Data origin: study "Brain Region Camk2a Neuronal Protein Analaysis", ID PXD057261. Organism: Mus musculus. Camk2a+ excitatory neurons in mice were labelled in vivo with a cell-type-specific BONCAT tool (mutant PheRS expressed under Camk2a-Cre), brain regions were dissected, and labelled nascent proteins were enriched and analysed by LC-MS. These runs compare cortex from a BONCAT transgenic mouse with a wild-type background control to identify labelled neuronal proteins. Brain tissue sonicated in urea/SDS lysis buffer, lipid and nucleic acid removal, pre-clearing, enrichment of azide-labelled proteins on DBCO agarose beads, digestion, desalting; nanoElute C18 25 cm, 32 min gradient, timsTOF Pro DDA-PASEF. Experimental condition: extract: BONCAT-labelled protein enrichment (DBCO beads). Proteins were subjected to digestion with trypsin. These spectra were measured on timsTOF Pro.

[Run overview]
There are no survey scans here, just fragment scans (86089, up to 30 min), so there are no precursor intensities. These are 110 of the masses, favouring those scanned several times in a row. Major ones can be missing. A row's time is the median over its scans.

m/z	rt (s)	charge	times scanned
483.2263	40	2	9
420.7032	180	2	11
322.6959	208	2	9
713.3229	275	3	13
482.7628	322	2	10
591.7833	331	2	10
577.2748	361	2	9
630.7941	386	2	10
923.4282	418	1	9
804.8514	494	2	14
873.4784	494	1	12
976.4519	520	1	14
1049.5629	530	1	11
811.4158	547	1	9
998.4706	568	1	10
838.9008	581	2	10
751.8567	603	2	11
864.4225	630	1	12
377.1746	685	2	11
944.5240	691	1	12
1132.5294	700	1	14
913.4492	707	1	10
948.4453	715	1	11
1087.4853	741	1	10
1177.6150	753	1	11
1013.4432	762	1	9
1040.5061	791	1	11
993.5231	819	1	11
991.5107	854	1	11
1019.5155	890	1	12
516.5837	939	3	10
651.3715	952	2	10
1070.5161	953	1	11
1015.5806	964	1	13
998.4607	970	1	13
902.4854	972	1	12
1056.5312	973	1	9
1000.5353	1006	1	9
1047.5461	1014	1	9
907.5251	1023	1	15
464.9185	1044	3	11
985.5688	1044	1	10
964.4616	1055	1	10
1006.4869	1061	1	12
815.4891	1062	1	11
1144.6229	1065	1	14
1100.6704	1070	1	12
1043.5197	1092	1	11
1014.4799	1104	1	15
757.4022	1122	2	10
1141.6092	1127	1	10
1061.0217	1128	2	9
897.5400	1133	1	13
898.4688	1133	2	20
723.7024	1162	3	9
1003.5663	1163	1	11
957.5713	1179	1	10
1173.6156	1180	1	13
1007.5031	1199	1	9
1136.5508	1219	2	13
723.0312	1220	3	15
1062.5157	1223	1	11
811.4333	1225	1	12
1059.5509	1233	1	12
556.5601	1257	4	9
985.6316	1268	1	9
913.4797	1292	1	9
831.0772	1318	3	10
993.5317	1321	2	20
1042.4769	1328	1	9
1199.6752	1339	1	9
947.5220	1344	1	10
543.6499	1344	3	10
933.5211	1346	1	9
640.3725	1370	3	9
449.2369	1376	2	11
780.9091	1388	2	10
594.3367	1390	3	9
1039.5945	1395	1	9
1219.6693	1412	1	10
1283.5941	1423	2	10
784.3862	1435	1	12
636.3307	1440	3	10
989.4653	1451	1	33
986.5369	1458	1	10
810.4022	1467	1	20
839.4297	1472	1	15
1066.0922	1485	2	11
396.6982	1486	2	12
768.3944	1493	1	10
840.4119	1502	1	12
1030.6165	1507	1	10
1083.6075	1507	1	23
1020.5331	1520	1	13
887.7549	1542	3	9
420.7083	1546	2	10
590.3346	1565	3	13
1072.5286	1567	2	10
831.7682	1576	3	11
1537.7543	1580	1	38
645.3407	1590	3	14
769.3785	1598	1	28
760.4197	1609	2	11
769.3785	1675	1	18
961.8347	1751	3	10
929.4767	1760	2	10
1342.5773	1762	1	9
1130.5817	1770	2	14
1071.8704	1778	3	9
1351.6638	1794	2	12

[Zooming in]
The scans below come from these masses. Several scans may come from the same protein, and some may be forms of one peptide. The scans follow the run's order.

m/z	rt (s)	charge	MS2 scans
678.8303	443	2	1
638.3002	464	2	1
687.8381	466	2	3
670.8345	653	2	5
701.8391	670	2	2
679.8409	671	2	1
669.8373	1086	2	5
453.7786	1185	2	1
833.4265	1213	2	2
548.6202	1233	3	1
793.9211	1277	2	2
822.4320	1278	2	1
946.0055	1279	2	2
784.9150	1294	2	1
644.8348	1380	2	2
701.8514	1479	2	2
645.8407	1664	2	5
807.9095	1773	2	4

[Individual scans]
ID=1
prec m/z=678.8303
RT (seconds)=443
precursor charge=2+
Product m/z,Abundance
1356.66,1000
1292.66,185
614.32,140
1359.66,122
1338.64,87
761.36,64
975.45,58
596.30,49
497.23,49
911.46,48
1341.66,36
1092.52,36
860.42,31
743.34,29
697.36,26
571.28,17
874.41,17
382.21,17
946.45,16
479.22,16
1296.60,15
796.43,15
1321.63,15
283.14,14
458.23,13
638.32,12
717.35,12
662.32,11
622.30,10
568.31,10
Explained peaks: 283.14 (int(D(-18.01)GK)), 382.21 (b4+), 479.22 (b5-H2O+), 497.23 (b5+), 568.31 (a6+), 596.30 (b6+), 614.32 (y5+), 697.36 (y6-CH4SO+), 743.34 (b7+), 761.36 (y6+), 860.42 (y7+), 911.46 (y8-CH4SO+), 975.45 (y8+), 1356.66 (p+)
Best hit: VD(-18.01)GKDVM(+15.99)PEVNR (less likely)

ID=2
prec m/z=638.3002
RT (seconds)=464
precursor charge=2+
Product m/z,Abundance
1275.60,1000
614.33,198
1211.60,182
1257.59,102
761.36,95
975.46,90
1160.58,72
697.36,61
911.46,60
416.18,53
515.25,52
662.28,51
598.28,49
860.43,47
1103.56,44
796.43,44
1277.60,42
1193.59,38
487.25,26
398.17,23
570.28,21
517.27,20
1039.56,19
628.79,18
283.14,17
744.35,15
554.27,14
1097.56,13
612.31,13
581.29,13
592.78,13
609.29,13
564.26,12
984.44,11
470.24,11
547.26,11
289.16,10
Explained peaks: 283.14 (b3-H2O+), 289.16 (y2+), 398.17 (b4-H2O+), 416.18 (b4+), 487.25 (a5+), 515.25 (b5+), 517.27 (y4+), 598.28 (b6-CH4SO+), 614.33 (y5+), 662.28 (b6+), 697.36 (y6-CH4SO+), 761.36 (y6+), 796.43 (y7-CH4SO+), 860.43 (y7+), 911.46 (y8-CH4SO+), 975.46 (y8+), 1103.56 (y9+), 1160.58 (y10+), 1275.60 (p+)
Best hit: DGKDVM(+15.99)PEVNR (almost certain)

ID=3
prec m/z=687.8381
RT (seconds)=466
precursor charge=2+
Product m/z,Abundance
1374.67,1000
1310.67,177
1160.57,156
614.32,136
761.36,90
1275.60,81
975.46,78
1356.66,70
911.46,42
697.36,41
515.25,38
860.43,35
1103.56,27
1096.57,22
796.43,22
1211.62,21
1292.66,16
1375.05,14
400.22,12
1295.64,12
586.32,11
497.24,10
Compared with scan 2, this peptide measures about 99.08 Da heavier. Shared peaks include that scan's y7+, y8+, y9+ and y10+. Shifted by that mass: scan 2's b4+ to 515.25 (b5+ here), b5+ to 614.32 (b6+ here), b6+ to 761.36 (b7+ here).
Explained peaks: 400.22 (b4+), 497.24 (b5-H2O+), 515.25 (b5+), 586.32 (a6+), 614.32 (b6+), 697.36 (y6-CH4SO+), 761.36 (b7+), 796.43 (y7-CH4SO+), 860.43 (y7+), 911.46 (y8-CH4SO+), 975.46 (y8+), 1103.56 (y9+), 1160.57 (y10+), 1275.60 (y11+), 1374.67 (p+)
Best hit: VDGKDVM(+15.99)PEVNR (almost certain)

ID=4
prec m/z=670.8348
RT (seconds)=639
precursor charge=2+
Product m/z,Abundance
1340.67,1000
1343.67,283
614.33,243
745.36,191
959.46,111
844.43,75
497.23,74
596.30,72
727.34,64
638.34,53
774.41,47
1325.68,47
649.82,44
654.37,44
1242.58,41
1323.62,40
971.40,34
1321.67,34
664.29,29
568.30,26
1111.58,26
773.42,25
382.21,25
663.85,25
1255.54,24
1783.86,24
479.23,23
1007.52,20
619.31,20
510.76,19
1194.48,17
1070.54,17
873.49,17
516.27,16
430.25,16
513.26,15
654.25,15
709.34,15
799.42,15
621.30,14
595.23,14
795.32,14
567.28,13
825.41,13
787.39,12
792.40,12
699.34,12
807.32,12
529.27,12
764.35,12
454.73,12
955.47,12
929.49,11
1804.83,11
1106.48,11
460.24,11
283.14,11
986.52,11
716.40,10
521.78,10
Explained peaks: 283.14 (int(D(-18.01)GK)), 382.21 (b4+), 497.23 (b5+), 596.30 (b6+), 614.33 (y5+), 621.30 (y11++), 709.34 (b7-H2O+), 727.34 (b7+), 745.36 (y6+), 844.43 (y7+), 959.46 (y8+), 1340.67 (p+)
Best hit: VD(-18.01)GKDVMPEVNR (about even)

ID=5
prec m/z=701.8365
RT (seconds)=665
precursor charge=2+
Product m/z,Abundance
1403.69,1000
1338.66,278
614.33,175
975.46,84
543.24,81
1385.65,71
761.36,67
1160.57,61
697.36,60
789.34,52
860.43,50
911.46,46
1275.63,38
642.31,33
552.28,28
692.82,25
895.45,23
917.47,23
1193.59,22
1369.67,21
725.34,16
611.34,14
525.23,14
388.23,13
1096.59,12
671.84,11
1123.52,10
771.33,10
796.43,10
Relative to scan 3, this peptide measures about 28.00 Da heavier. Shared peaks include scan 3's y7+, y8+ and y10+. Shifted by that mass: that scan's b5+ to 543.24, b6+ to 642.31, b7+ to 789.34.
Explained peaks: 388.23 (y3+), 525.23 (b5-H2O+), 543.24 (b5+), 552.28 (y9++), 614.33 (y5+), 642.31 (b6+), 697.36 (y6-CH4SO+), 725.34 (b7-CH4SO+), 761.36 (y6+), 771.33 (b7-H2O+), 789.34 (b7+), 796.43 (y7-CH4SO+), 860.43 (y7+), 911.46 (y8-CH4SO+), 975.46 (y8+), 1160.57 (y10+)
Best hit: (+27.99)-VDGKDVM(+15.99)PEVNR (highly likely)

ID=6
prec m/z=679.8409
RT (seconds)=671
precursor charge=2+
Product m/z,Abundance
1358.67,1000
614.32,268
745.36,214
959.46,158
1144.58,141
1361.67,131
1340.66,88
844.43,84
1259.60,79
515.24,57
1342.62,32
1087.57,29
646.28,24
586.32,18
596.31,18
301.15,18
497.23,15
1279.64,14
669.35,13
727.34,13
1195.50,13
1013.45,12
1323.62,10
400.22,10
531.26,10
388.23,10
Relative to scan 3, the neutral mass is about 15.99 Da lighter. Shared peaks include scan 3's b4+, b5+ and b6+. Shifted by that mass: that scan's b7+ to 745.36, y7+ to 844.43, y8+ to 959.46, y9+ to 1087.57, y10+ to 1144.58.
Explained peaks: 301.15 (int(DGK)), 388.23 (y3+), 400.22 (b4+), 497.23 (b5-H2O+), 515.24 (b5+), 586.32 (a6+), 596.31 (b6-H2O+), 614.32 (b6+), 727.34 (b7-H2O+), 745.36 (b7+), 844.43 (y7+), 959.46 (y8+), 1087.57 (y9+), 1144.58 (y10+), 1259.60 (y11+), 1358.67 (p+)
Best hit: VDGKDVMPEVNR (almost certain)

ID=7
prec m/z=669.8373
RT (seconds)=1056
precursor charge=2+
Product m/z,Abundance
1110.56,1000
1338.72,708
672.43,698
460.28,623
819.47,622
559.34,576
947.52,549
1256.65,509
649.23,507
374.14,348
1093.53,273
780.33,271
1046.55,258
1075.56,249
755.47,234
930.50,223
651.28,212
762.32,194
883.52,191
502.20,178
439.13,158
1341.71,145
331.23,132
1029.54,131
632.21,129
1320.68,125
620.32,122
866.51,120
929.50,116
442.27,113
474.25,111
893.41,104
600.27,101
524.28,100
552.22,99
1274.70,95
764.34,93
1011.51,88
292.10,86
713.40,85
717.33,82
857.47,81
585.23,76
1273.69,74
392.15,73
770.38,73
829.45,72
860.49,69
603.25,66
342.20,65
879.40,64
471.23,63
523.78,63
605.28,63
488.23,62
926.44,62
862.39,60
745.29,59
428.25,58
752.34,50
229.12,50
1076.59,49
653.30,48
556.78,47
Explained peaks: 229.12 (b2+), 331.23 (y3+), 342.20 (int(LVE)), 374.14 (b3-H2O+), 392.15 (b3+), 439.13 (int(M(+31.99)QM(+15.99))), 442.27 (y4-H2O+), 460.28 (y4+), 502.20 (b4-H2O+), 552.22 (int(M(+31.99)QM(+15.99)L)), 559.34 (y5+), 649.23 (b5-H2O+), 672.43 (y6+), 752.34 (a6+), 755.47 (y7-CH4SO+), 762.32 (b6-H2O+), 780.33 (b6+), 819.47 (y7+), 879.40 (b7+), 883.52 (y8-CH4SO+), 930.50 (y8-NH3+), 947.52 (y8+), 1046.55 (y9-CH4SO+), 1093.53 (y9-NH3+), 1110.56 (y9+)
Best hit: EVM(+31.99)QM(+15.99)LVELAK (highly likely)

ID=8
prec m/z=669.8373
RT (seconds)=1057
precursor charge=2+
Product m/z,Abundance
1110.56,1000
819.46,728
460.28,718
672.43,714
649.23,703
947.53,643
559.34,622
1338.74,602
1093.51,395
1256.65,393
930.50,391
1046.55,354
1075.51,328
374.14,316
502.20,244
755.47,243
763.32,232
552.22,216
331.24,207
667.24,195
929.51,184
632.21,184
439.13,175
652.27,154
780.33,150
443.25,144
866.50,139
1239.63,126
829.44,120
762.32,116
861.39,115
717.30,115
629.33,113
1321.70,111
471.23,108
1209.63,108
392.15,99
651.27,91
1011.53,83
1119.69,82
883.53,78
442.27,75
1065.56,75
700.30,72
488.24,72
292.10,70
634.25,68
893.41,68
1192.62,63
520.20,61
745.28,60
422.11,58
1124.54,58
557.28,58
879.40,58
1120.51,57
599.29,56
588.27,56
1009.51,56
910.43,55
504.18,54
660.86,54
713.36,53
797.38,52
Same precursor as scan 7 and at about the same time. Shared peaks include scan 7's b7+, y3+, y4+, y5+, y6+, y7+, y8+ and y9+.
Explained peaks: 292.10 (int(M(+31.99)Q)), 331.24 (y3+), 374.14 (b3-H2O+), 392.15 (b3+), 439.13 (int(M(+31.99)QM(+15.99))), 442.27 (y4-H2O+), 443.25 (y4-NH3+), 460.28 (y4+), 502.20 (b4-H2O+), 520.20 (b4+), 552.22 (int(M(+31.99)QM(+15.99)L)), 559.34 (y5+), 649.23 (b5-H2O+), 667.24 (b5+), 672.43 (y6+), 755.47 (y7-CH4SO+), 762.32 (b6-H2O+), 780.33 (b6+), 819.46 (y7+), 861.39 (b7-H2O+), 879.40 (b7+), 883.53 (y8-CH4SO+), 929.51 (y8-H2O+), 930.50 (y8-NH3+), 947.53 (y8+), 1093.51 (y9-NH3+), 1110.56 (y9+), 1209.63 (y10+)
Best hit: EVM(+31.99)QM(+15.99)LVELAK (highly likely)

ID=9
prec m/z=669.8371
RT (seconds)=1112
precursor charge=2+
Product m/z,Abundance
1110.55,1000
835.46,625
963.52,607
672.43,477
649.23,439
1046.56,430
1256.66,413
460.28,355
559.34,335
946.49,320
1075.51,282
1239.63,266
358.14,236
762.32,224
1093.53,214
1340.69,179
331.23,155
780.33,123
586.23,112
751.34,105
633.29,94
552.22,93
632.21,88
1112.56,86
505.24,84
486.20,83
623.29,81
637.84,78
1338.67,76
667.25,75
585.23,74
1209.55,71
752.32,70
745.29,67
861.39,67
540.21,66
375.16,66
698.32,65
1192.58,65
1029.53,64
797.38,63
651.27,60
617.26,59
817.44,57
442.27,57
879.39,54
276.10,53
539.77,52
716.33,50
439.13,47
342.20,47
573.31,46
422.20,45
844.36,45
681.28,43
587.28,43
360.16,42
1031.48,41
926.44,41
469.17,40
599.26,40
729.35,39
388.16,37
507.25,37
Same precursor as scan 7. A modification may sit on another residue here, which would move the fragments between the two sites. The peaks in common include that scan's b6+, b7+, y3+, y4+, y5+, y6+ and y9+.
Explained peaks: 331.23 (y3+), 342.20 (int(LVE)), 358.14 (b3-H2O+), 439.13 (int(M(+15.99)QM(+31.99))), 442.27 (y4-H2O+), 460.28 (y4+), 486.20 (b4-H2O+), 552.22 (int(M(+15.99)QM(+31.99)L)), 559.34 (y5+), 637.84 (p-CH4SO++), 649.23 (b5-H2O+), 667.25 (b5+), 672.43 (y6+), 716.33 (b6-CH4SO+), 762.32 (b6-H2O+), 780.33 (b6+), 817.44 (y7-H2O+), 835.46 (y7+), 861.39 (b7-H2O+), 879.39 (b7+), 946.49 (y8-NH3+), 963.52 (y8+), 1046.56 (y9-CH4SO+), 1093.53 (y9-NH3+), 1110.55 (y9+)
Best hit: EVM(+15.99)QM(+31.99)LVELAK (highly likely)

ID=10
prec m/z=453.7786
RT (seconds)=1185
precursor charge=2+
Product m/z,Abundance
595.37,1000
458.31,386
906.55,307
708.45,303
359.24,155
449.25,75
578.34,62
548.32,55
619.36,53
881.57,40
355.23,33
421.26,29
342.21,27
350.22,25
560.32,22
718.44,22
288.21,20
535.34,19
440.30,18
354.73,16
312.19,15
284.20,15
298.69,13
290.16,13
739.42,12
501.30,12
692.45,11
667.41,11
Explained peaks: 284.20 (a3+), 288.21 (y2+), 312.19 (b3+), 342.21 (y3-NH3+), 350.22 (int(VLH)), 354.73 (y6++), 359.24 (y3+), 421.26 (a4+), 440.30 (y4-H2O+), 449.25 (b4+), 458.31 (y4+), 548.32 (b5+), 578.34 (y5-NH3+), 595.37 (y5+), 619.36 (b6+), 708.45 (y6+), 906.55 (p+)
Best hit: (+27.99)-AVLHVALR (highly likely)

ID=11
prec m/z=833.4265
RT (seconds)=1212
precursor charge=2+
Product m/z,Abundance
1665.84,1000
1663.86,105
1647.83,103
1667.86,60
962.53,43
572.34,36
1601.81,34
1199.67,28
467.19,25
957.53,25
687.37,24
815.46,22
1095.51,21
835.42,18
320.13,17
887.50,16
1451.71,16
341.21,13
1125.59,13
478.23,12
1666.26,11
Explained peaks: 320.13 (b2+), 467.19 (b3+), 572.34 (y6+), 687.37 (y7+), 815.46 (y8+), 957.53 (y10+), 1199.67 (y12+), 1665.84 (p+)
Best hit: EW(+3.99)FLEAAKDPSAVAK (about even)

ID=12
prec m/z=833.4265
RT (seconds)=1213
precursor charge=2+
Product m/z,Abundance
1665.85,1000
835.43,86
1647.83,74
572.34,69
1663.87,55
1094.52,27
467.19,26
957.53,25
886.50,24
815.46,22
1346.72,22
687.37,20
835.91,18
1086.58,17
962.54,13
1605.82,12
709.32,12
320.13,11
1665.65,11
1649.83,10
Explained peaks: 320.13 (b2+), 467.19 (b3+), 572.34 (y6+), 687.37 (y7+), 709.32 (b5+), 815.46 (y8+), 886.50 (y9+), 957.53 (y10+), 1086.58 (y11+), 1094.52 (b9+), 1346.72 (y13+), 1665.85 (p+)
Best hit: EW(+3.99)FLEAAKDPSAVAK (highly likely)

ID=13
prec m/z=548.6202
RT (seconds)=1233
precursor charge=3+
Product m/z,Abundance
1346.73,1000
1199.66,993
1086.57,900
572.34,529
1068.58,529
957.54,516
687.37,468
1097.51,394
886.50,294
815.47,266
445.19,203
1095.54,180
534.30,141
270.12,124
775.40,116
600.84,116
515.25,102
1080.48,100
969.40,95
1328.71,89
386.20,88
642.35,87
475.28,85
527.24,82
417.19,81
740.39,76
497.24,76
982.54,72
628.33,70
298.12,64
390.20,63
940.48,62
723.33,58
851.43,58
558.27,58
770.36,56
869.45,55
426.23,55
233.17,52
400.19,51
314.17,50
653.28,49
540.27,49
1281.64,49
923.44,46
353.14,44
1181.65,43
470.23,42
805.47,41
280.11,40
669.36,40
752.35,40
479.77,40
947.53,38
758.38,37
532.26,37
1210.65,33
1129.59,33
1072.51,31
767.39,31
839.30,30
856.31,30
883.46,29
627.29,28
Against scan 12, this peptide measures about 22.00 Da lighter. Shared peaks include scan 12's y6+, y7+, y8+, y9+, y10+, y11+ and y13+. Moved by the same mass: that scan's b2+ to 298.12, b3+ to 445.19, b9+ to 1072.51.
Explained peaks: 270.12 (a2+), 280.11 (b2-H2O+), 298.12 (b2+), 314.17 (int(LEA)), 386.20 (int(AAKD)), 390.20 (int(FLE)), 417.19 (a3+), 426.23 (int(PSAVA)), 445.19 (b3+), 475.28 (y5+), 540.27 (b4-H2O+), 558.27 (b4+), 572.34 (y6+), 669.36 (y7-H2O+), 687.37 (y7+), 815.47 (y8+), 886.50 (y9+), 957.54 (y10+), 1068.58 (y11-H2O+), 1072.51 (b9+), 1086.57 (y11+), 1181.65 (y12-H2O+), 1199.66 (y12+), 1328.71 (y13-H2O+), 1346.73 (y13+)
Best hit: (-18.01)-EWFLEAAKDPSAVAK (about even)

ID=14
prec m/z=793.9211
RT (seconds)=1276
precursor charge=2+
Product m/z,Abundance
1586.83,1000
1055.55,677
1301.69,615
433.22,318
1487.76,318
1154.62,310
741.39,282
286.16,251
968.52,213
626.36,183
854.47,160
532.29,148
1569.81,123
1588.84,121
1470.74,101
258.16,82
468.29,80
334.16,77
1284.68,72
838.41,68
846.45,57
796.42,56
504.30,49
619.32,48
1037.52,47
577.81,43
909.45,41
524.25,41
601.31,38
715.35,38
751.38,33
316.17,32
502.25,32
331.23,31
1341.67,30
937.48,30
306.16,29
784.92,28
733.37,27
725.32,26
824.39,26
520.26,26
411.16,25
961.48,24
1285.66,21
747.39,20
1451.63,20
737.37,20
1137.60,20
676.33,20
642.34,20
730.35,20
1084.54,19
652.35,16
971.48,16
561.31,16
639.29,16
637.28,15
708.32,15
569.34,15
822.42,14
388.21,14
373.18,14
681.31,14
Explained peaks: 258.16 (a2+), 286.16 (b2+), 331.23 (y3+), 411.16 (int(DGTH)), 433.22 (b3+), 468.29 (y4+), 504.30 (a4+), 520.26 (int(WFVS)), 532.29 (b4+), 569.34 (y5+), 577.81 (y11++), 601.31 (b5-H2O+), 619.32 (b5+), 626.36 (y6+), 642.34 (y12-H2O++), 715.35 (b6-H2O+), 733.37 (b6+), 741.39 (y7+), 784.92 (p-H2O++), 846.45 (b7+), 854.47 (y8+), 961.48 (b8+), 968.52 (y9+), 1037.52 (y10-H2O+), 1055.55 (y10+), 1137.60 (y11-NH3+), 1154.62 (y11+), 1301.69 (y12+), 1470.74 (y13-NH3+), 1487.76 (y13+), 1586.83 (p+)
Best hit: VWFVSNIDGTHIAK (almost certain)

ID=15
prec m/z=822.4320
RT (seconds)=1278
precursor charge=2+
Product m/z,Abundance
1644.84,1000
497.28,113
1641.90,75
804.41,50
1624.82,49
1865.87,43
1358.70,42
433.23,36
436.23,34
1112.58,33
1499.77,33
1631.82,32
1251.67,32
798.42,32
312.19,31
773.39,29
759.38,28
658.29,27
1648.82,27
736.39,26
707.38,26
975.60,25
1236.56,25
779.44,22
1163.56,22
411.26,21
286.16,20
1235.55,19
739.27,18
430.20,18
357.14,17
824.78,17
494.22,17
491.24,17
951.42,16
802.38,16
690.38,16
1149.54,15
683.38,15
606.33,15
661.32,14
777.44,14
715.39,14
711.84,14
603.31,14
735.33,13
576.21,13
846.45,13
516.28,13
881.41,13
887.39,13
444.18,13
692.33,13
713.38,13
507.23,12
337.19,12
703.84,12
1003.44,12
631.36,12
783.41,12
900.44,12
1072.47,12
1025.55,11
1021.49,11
Explained peaks: 286.16 (b2+), 433.23 (b3+), 606.33 (y11++), 683.38 (y6+), 798.42 (y7+), 846.45 (b7+), 1025.55 (y9+), 1112.58 (y10+), 1358.70 (y12+)
Best hit: VWFVSNIDGTH(+57.02)IAK (less likely)

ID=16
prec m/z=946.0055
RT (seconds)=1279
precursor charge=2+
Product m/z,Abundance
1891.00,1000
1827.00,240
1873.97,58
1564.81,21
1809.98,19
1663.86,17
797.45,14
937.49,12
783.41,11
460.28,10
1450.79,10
Explained peaks: 460.28 (y4+), 797.45 (b7+), 937.49 (p-NH3++), 1564.81 (y13+), 1891.00 (p+)
Best hit: NLVNKEVM(+15.99)QM(+15.99)LVELAK (highly likely)

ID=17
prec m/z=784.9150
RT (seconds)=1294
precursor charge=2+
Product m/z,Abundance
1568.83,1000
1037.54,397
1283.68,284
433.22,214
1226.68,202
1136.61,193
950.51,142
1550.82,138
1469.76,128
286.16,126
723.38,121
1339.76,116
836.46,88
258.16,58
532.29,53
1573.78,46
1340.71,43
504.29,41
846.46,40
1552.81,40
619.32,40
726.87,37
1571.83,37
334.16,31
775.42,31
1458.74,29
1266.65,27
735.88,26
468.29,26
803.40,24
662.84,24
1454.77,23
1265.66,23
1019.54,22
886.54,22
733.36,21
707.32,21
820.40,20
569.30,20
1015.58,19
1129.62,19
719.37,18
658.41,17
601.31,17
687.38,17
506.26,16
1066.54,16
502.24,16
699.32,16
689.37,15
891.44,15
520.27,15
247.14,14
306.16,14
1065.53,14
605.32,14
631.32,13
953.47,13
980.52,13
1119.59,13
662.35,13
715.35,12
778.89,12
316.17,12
Explained peaks: 247.14 (int(FV)), 258.16 (a2+), 286.16 (b2+), 433.22 (b3+), 468.29 (y4+), 532.29 (b4+), 601.31 (b5-H2O+), 619.32 (b5+), 715.35 (b6-H2O+), 723.38 (y7+), 726.87 (y13-NH3++), 733.36 (b6+), 836.46 (y8+), 846.46 (b7+), 950.51 (y9+), 1037.54 (y10+), 1119.59 (y11-NH3+), 1136.61 (y11+), 1265.66 (y12-H2O+), 1266.65 (y12-NH3+), 1283.68 (y12+), 1469.76 (y13+)
Best hit: VWFVSNIDGT(-18.01)HIAK (about even); alternatively VWFVSNID(-18.01)GTHIAK (about even)
The fragments leave the site open.

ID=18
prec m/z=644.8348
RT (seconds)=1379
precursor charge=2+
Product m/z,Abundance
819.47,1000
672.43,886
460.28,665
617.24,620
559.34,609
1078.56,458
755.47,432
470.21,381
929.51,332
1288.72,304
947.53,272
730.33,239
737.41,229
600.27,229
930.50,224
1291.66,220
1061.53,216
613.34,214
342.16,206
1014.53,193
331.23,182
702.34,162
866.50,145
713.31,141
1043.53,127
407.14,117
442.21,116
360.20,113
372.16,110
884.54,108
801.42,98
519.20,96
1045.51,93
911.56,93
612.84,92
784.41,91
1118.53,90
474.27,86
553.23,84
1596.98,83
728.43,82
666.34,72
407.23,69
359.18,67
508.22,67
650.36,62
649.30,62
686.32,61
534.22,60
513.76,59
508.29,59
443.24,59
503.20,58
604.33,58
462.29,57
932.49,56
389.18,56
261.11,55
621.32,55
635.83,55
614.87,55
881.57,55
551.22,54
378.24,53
Relative to scan 9, this peptide measures about 50.00 Da lighter. Recurring here: scan 9's y3+, y4+, y5+ and y6+. Shifted by that mass: that scan's b5+ to 617.24, b6+ to 730.33.
Explained peaks: 331.23 (y3+), 359.18 (int(VMQ)), 360.20 (int(M(+15.99)LV)), 389.18 (int(QM(+15.99)L)), 407.14 (int(MQM(+15.99))), 442.21 (a4+), 460.28 (y4+), 470.21 (b4+), 474.27 (y8++), 559.34 (y5+), 612.84 (p-CH4SO++), 617.24 (b5+), 635.83 (p-H2O++), 672.43 (y6+), 713.31 (b6-NH3+), 730.33 (b6+), 755.47 (y7-CH4SO+), 819.47 (y7+), 929.51 (y8-H2O+), 930.50 (y8-NH3+), 947.53 (y8+), 1061.53 (y9-NH3+), 1078.56 (y9+)
Best hit: (-18.01)-EVMQM(+15.99)LVELAK (more likely than not)

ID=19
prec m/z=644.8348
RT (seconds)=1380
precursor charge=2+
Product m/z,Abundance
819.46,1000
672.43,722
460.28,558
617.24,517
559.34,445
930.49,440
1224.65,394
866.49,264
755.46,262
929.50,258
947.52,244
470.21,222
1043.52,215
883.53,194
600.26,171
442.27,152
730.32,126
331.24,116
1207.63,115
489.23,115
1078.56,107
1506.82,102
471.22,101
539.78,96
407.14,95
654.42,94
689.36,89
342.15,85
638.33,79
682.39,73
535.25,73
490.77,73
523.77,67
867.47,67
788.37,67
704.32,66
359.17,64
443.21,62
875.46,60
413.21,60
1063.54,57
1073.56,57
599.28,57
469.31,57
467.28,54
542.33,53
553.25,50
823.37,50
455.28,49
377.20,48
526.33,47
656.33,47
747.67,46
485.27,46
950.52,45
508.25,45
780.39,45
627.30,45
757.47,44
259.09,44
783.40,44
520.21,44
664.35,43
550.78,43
Compared with scan 9, the neutral mass is about 50.00 Da lighter. Shared peaks include scan 9's y4+, y5+ and y6+. Moved by the same mass: that scan's b5+ to 617.24, b6+ to 730.32.
Explained peaks: 342.15 (b3+), 407.14 (int(MQM(+15.99))), 442.27 (y4-H2O+), 455.28 (int(LVEL)), 460.28 (y4+), 470.21 (b4+), 489.23 (int(M(+15.99)LVE)), 539.78 (y9++), 559.34 (y5+), 617.24 (b5+), 654.42 (y6-H2O+), 672.43 (y6+), 730.32 (b6+), 755.46 (y7-CH4SO+), 819.46 (y7+), 883.53 (y8-CH4SO+), 929.50 (y8-H2O+), 930.49 (y8-NH3+), 947.52 (y8+), 1078.56 (y9+)
Best hit: (-18.01)-EVMQM(+15.99)LVELAK (more likely than not)

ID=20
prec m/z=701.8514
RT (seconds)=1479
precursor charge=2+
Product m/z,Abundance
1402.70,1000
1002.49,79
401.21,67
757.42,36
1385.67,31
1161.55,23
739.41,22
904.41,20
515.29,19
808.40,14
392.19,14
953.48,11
Explained peaks: nothing assigned
Best hit: unassigned

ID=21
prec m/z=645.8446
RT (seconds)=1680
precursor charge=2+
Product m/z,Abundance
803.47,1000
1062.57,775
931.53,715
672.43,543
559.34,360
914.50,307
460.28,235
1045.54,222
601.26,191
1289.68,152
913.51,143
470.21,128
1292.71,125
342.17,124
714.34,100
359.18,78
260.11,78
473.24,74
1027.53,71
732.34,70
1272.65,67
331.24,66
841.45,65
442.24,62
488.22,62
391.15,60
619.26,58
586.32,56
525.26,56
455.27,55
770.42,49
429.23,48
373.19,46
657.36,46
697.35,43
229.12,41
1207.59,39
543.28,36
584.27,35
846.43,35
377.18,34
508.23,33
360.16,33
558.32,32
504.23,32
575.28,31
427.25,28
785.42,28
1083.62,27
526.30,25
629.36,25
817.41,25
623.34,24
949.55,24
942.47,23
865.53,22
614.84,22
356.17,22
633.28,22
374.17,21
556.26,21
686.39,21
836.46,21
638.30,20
Compared with scan 9, this peptide measures about 47.98 Da lighter. Recurring here: scan 9's y3+, y4+, y5+ and y6+. Shifted by that mass: scan 9's b5+ to 619.26, b6+ to 732.34, y9+ to 1062.57.
Explained peaks: 229.12 (b2+), 260.11 (int(MQ)), 331.24 (y3+), 359.18 (int(VMQ)), 360.16 (b3+), 373.19 (int(QML)), 391.15 (int(MQM)), 460.28 (y4+), 470.21 (b4-H2O+), 473.24 (int(MLVE)), 488.22 (b4+), 504.23 (int(MQML)), 559.34 (y5+), 601.26 (b5-H2O+), 619.26 (b5+), 672.43 (y6+), 714.34 (b6-H2O+), 732.34 (b6+), 803.47 (y7+), 913.51 (y8-H2O+), 914.50 (y8-NH3+), 931.53 (y8+), 1045.54 (y9-NH3+), 1062.57 (y9+)
Best hit: EVMQMLVELAK (almost certain)

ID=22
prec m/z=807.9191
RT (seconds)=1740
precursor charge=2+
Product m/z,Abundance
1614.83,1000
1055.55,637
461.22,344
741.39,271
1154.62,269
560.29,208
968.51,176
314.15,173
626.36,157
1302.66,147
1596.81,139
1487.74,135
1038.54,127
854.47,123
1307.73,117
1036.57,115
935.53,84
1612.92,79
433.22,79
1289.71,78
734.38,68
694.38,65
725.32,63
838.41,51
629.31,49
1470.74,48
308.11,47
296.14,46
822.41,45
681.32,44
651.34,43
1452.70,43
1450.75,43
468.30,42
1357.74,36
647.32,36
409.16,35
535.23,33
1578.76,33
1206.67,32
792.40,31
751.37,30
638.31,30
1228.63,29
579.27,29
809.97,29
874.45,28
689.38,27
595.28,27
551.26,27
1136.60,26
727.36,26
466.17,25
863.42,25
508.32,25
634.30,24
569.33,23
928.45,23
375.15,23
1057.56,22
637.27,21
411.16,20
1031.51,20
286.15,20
Relative to scan 14, this peptide measures about 28.00 Da heavier. Recurring here: scan 14's y4+, y5+, y6+, y7+, y8+, y9+, y10+ and y11+. Moved by the same mass: that scan's b2+ to 314.15, b3+ to 461.22, b4+ to 560.29, b5+ to 647.32, b7+ to 874.45.
Explained peaks: 286.15 (a2+), 296.14 (b2-H2O+), 314.15 (b2+), 411.16 (int(DGTH)), 433.22 (a3+), 461.22 (b3+), 468.30 (y4+), 560.29 (b4+), 569.33 (y5+), 626.36 (y6+), 629.31 (b5-H2O+), 647.32 (b5+), 651.34 (y12++), 741.39 (y7+), 854.47 (y8+), 874.45 (b7+), 968.51 (y9+), 1055.55 (y10+), 1136.60 (y11-H2O+), 1154.62 (y11+), 1470.74 (y13-NH3+), 1614.83 (p+)
Best hit: (+27.99)-VWFVSNIDGTHIAK (highly likely)

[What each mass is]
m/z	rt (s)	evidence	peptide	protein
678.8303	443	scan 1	VD(-18.01)GKDVM(+15.99)PEVNR (only a guess)	Gpi, if the peptide is right
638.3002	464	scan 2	DGKDVM(+15.99)PEVNR	Gpi
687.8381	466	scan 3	VDGKDVM(+15.99)PEVNR	Gpi
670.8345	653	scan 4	VD(-18.01)GKDVMPEVNR (only a guess)	Gpi, if the peptide is right
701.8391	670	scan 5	(+27.99)-VDGKDVM(+15.99)PEVNR	Gpi
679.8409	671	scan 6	VDGKDVMPEVNR	Gpi
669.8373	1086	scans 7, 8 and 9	EVM(+15.99)QM(+31.99)LVELAK	Gpi
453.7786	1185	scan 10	(+27.99)-AVLHVALR	Gpi
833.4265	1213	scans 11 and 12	EW(+3.99)FLEAAKDPSAVAK	Gpi
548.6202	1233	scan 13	(-18.01)-EWFLEAAKDPSAVAK (uncertain)	Gpi, if the peptide is right
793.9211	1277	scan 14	VWFVSNIDGTHIAK	Gpi
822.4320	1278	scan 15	VWFVSNIDGTH(+57.02)IAK (only a guess)	Gpi, if the peptide is right
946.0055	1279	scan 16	NLVNKEVM(+15.99)QM(+15.99)LVELAK	Gpi
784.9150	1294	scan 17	VWFVSNIDGT(-18.01)HIAK (site uncertain)	Gpi
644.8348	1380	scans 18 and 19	(-18.01)-EVMQM(+15.99)LVELAK (uncertain)	Gpi, if the peptide is right
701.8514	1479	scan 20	unknown	-
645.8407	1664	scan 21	EVMQMLVELAK	Gpi
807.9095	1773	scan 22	(+27.99)-VWFVSNIDGTHIAK	Gpi

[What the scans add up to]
- Scans 2, 3, 5, 6, 7, 8, 9, 10, 12, 14, 16, 17, 21 and 22: 7 peptides of Glucose-6-phosphate isomerase (Gpi, P06745). These scans cover residues 58-73, 97-104, 113-124, 181-194 and 227-241 of its 558 residues. Scans 1, 4, 11, 13, 15, 18 and 19 may belong here too.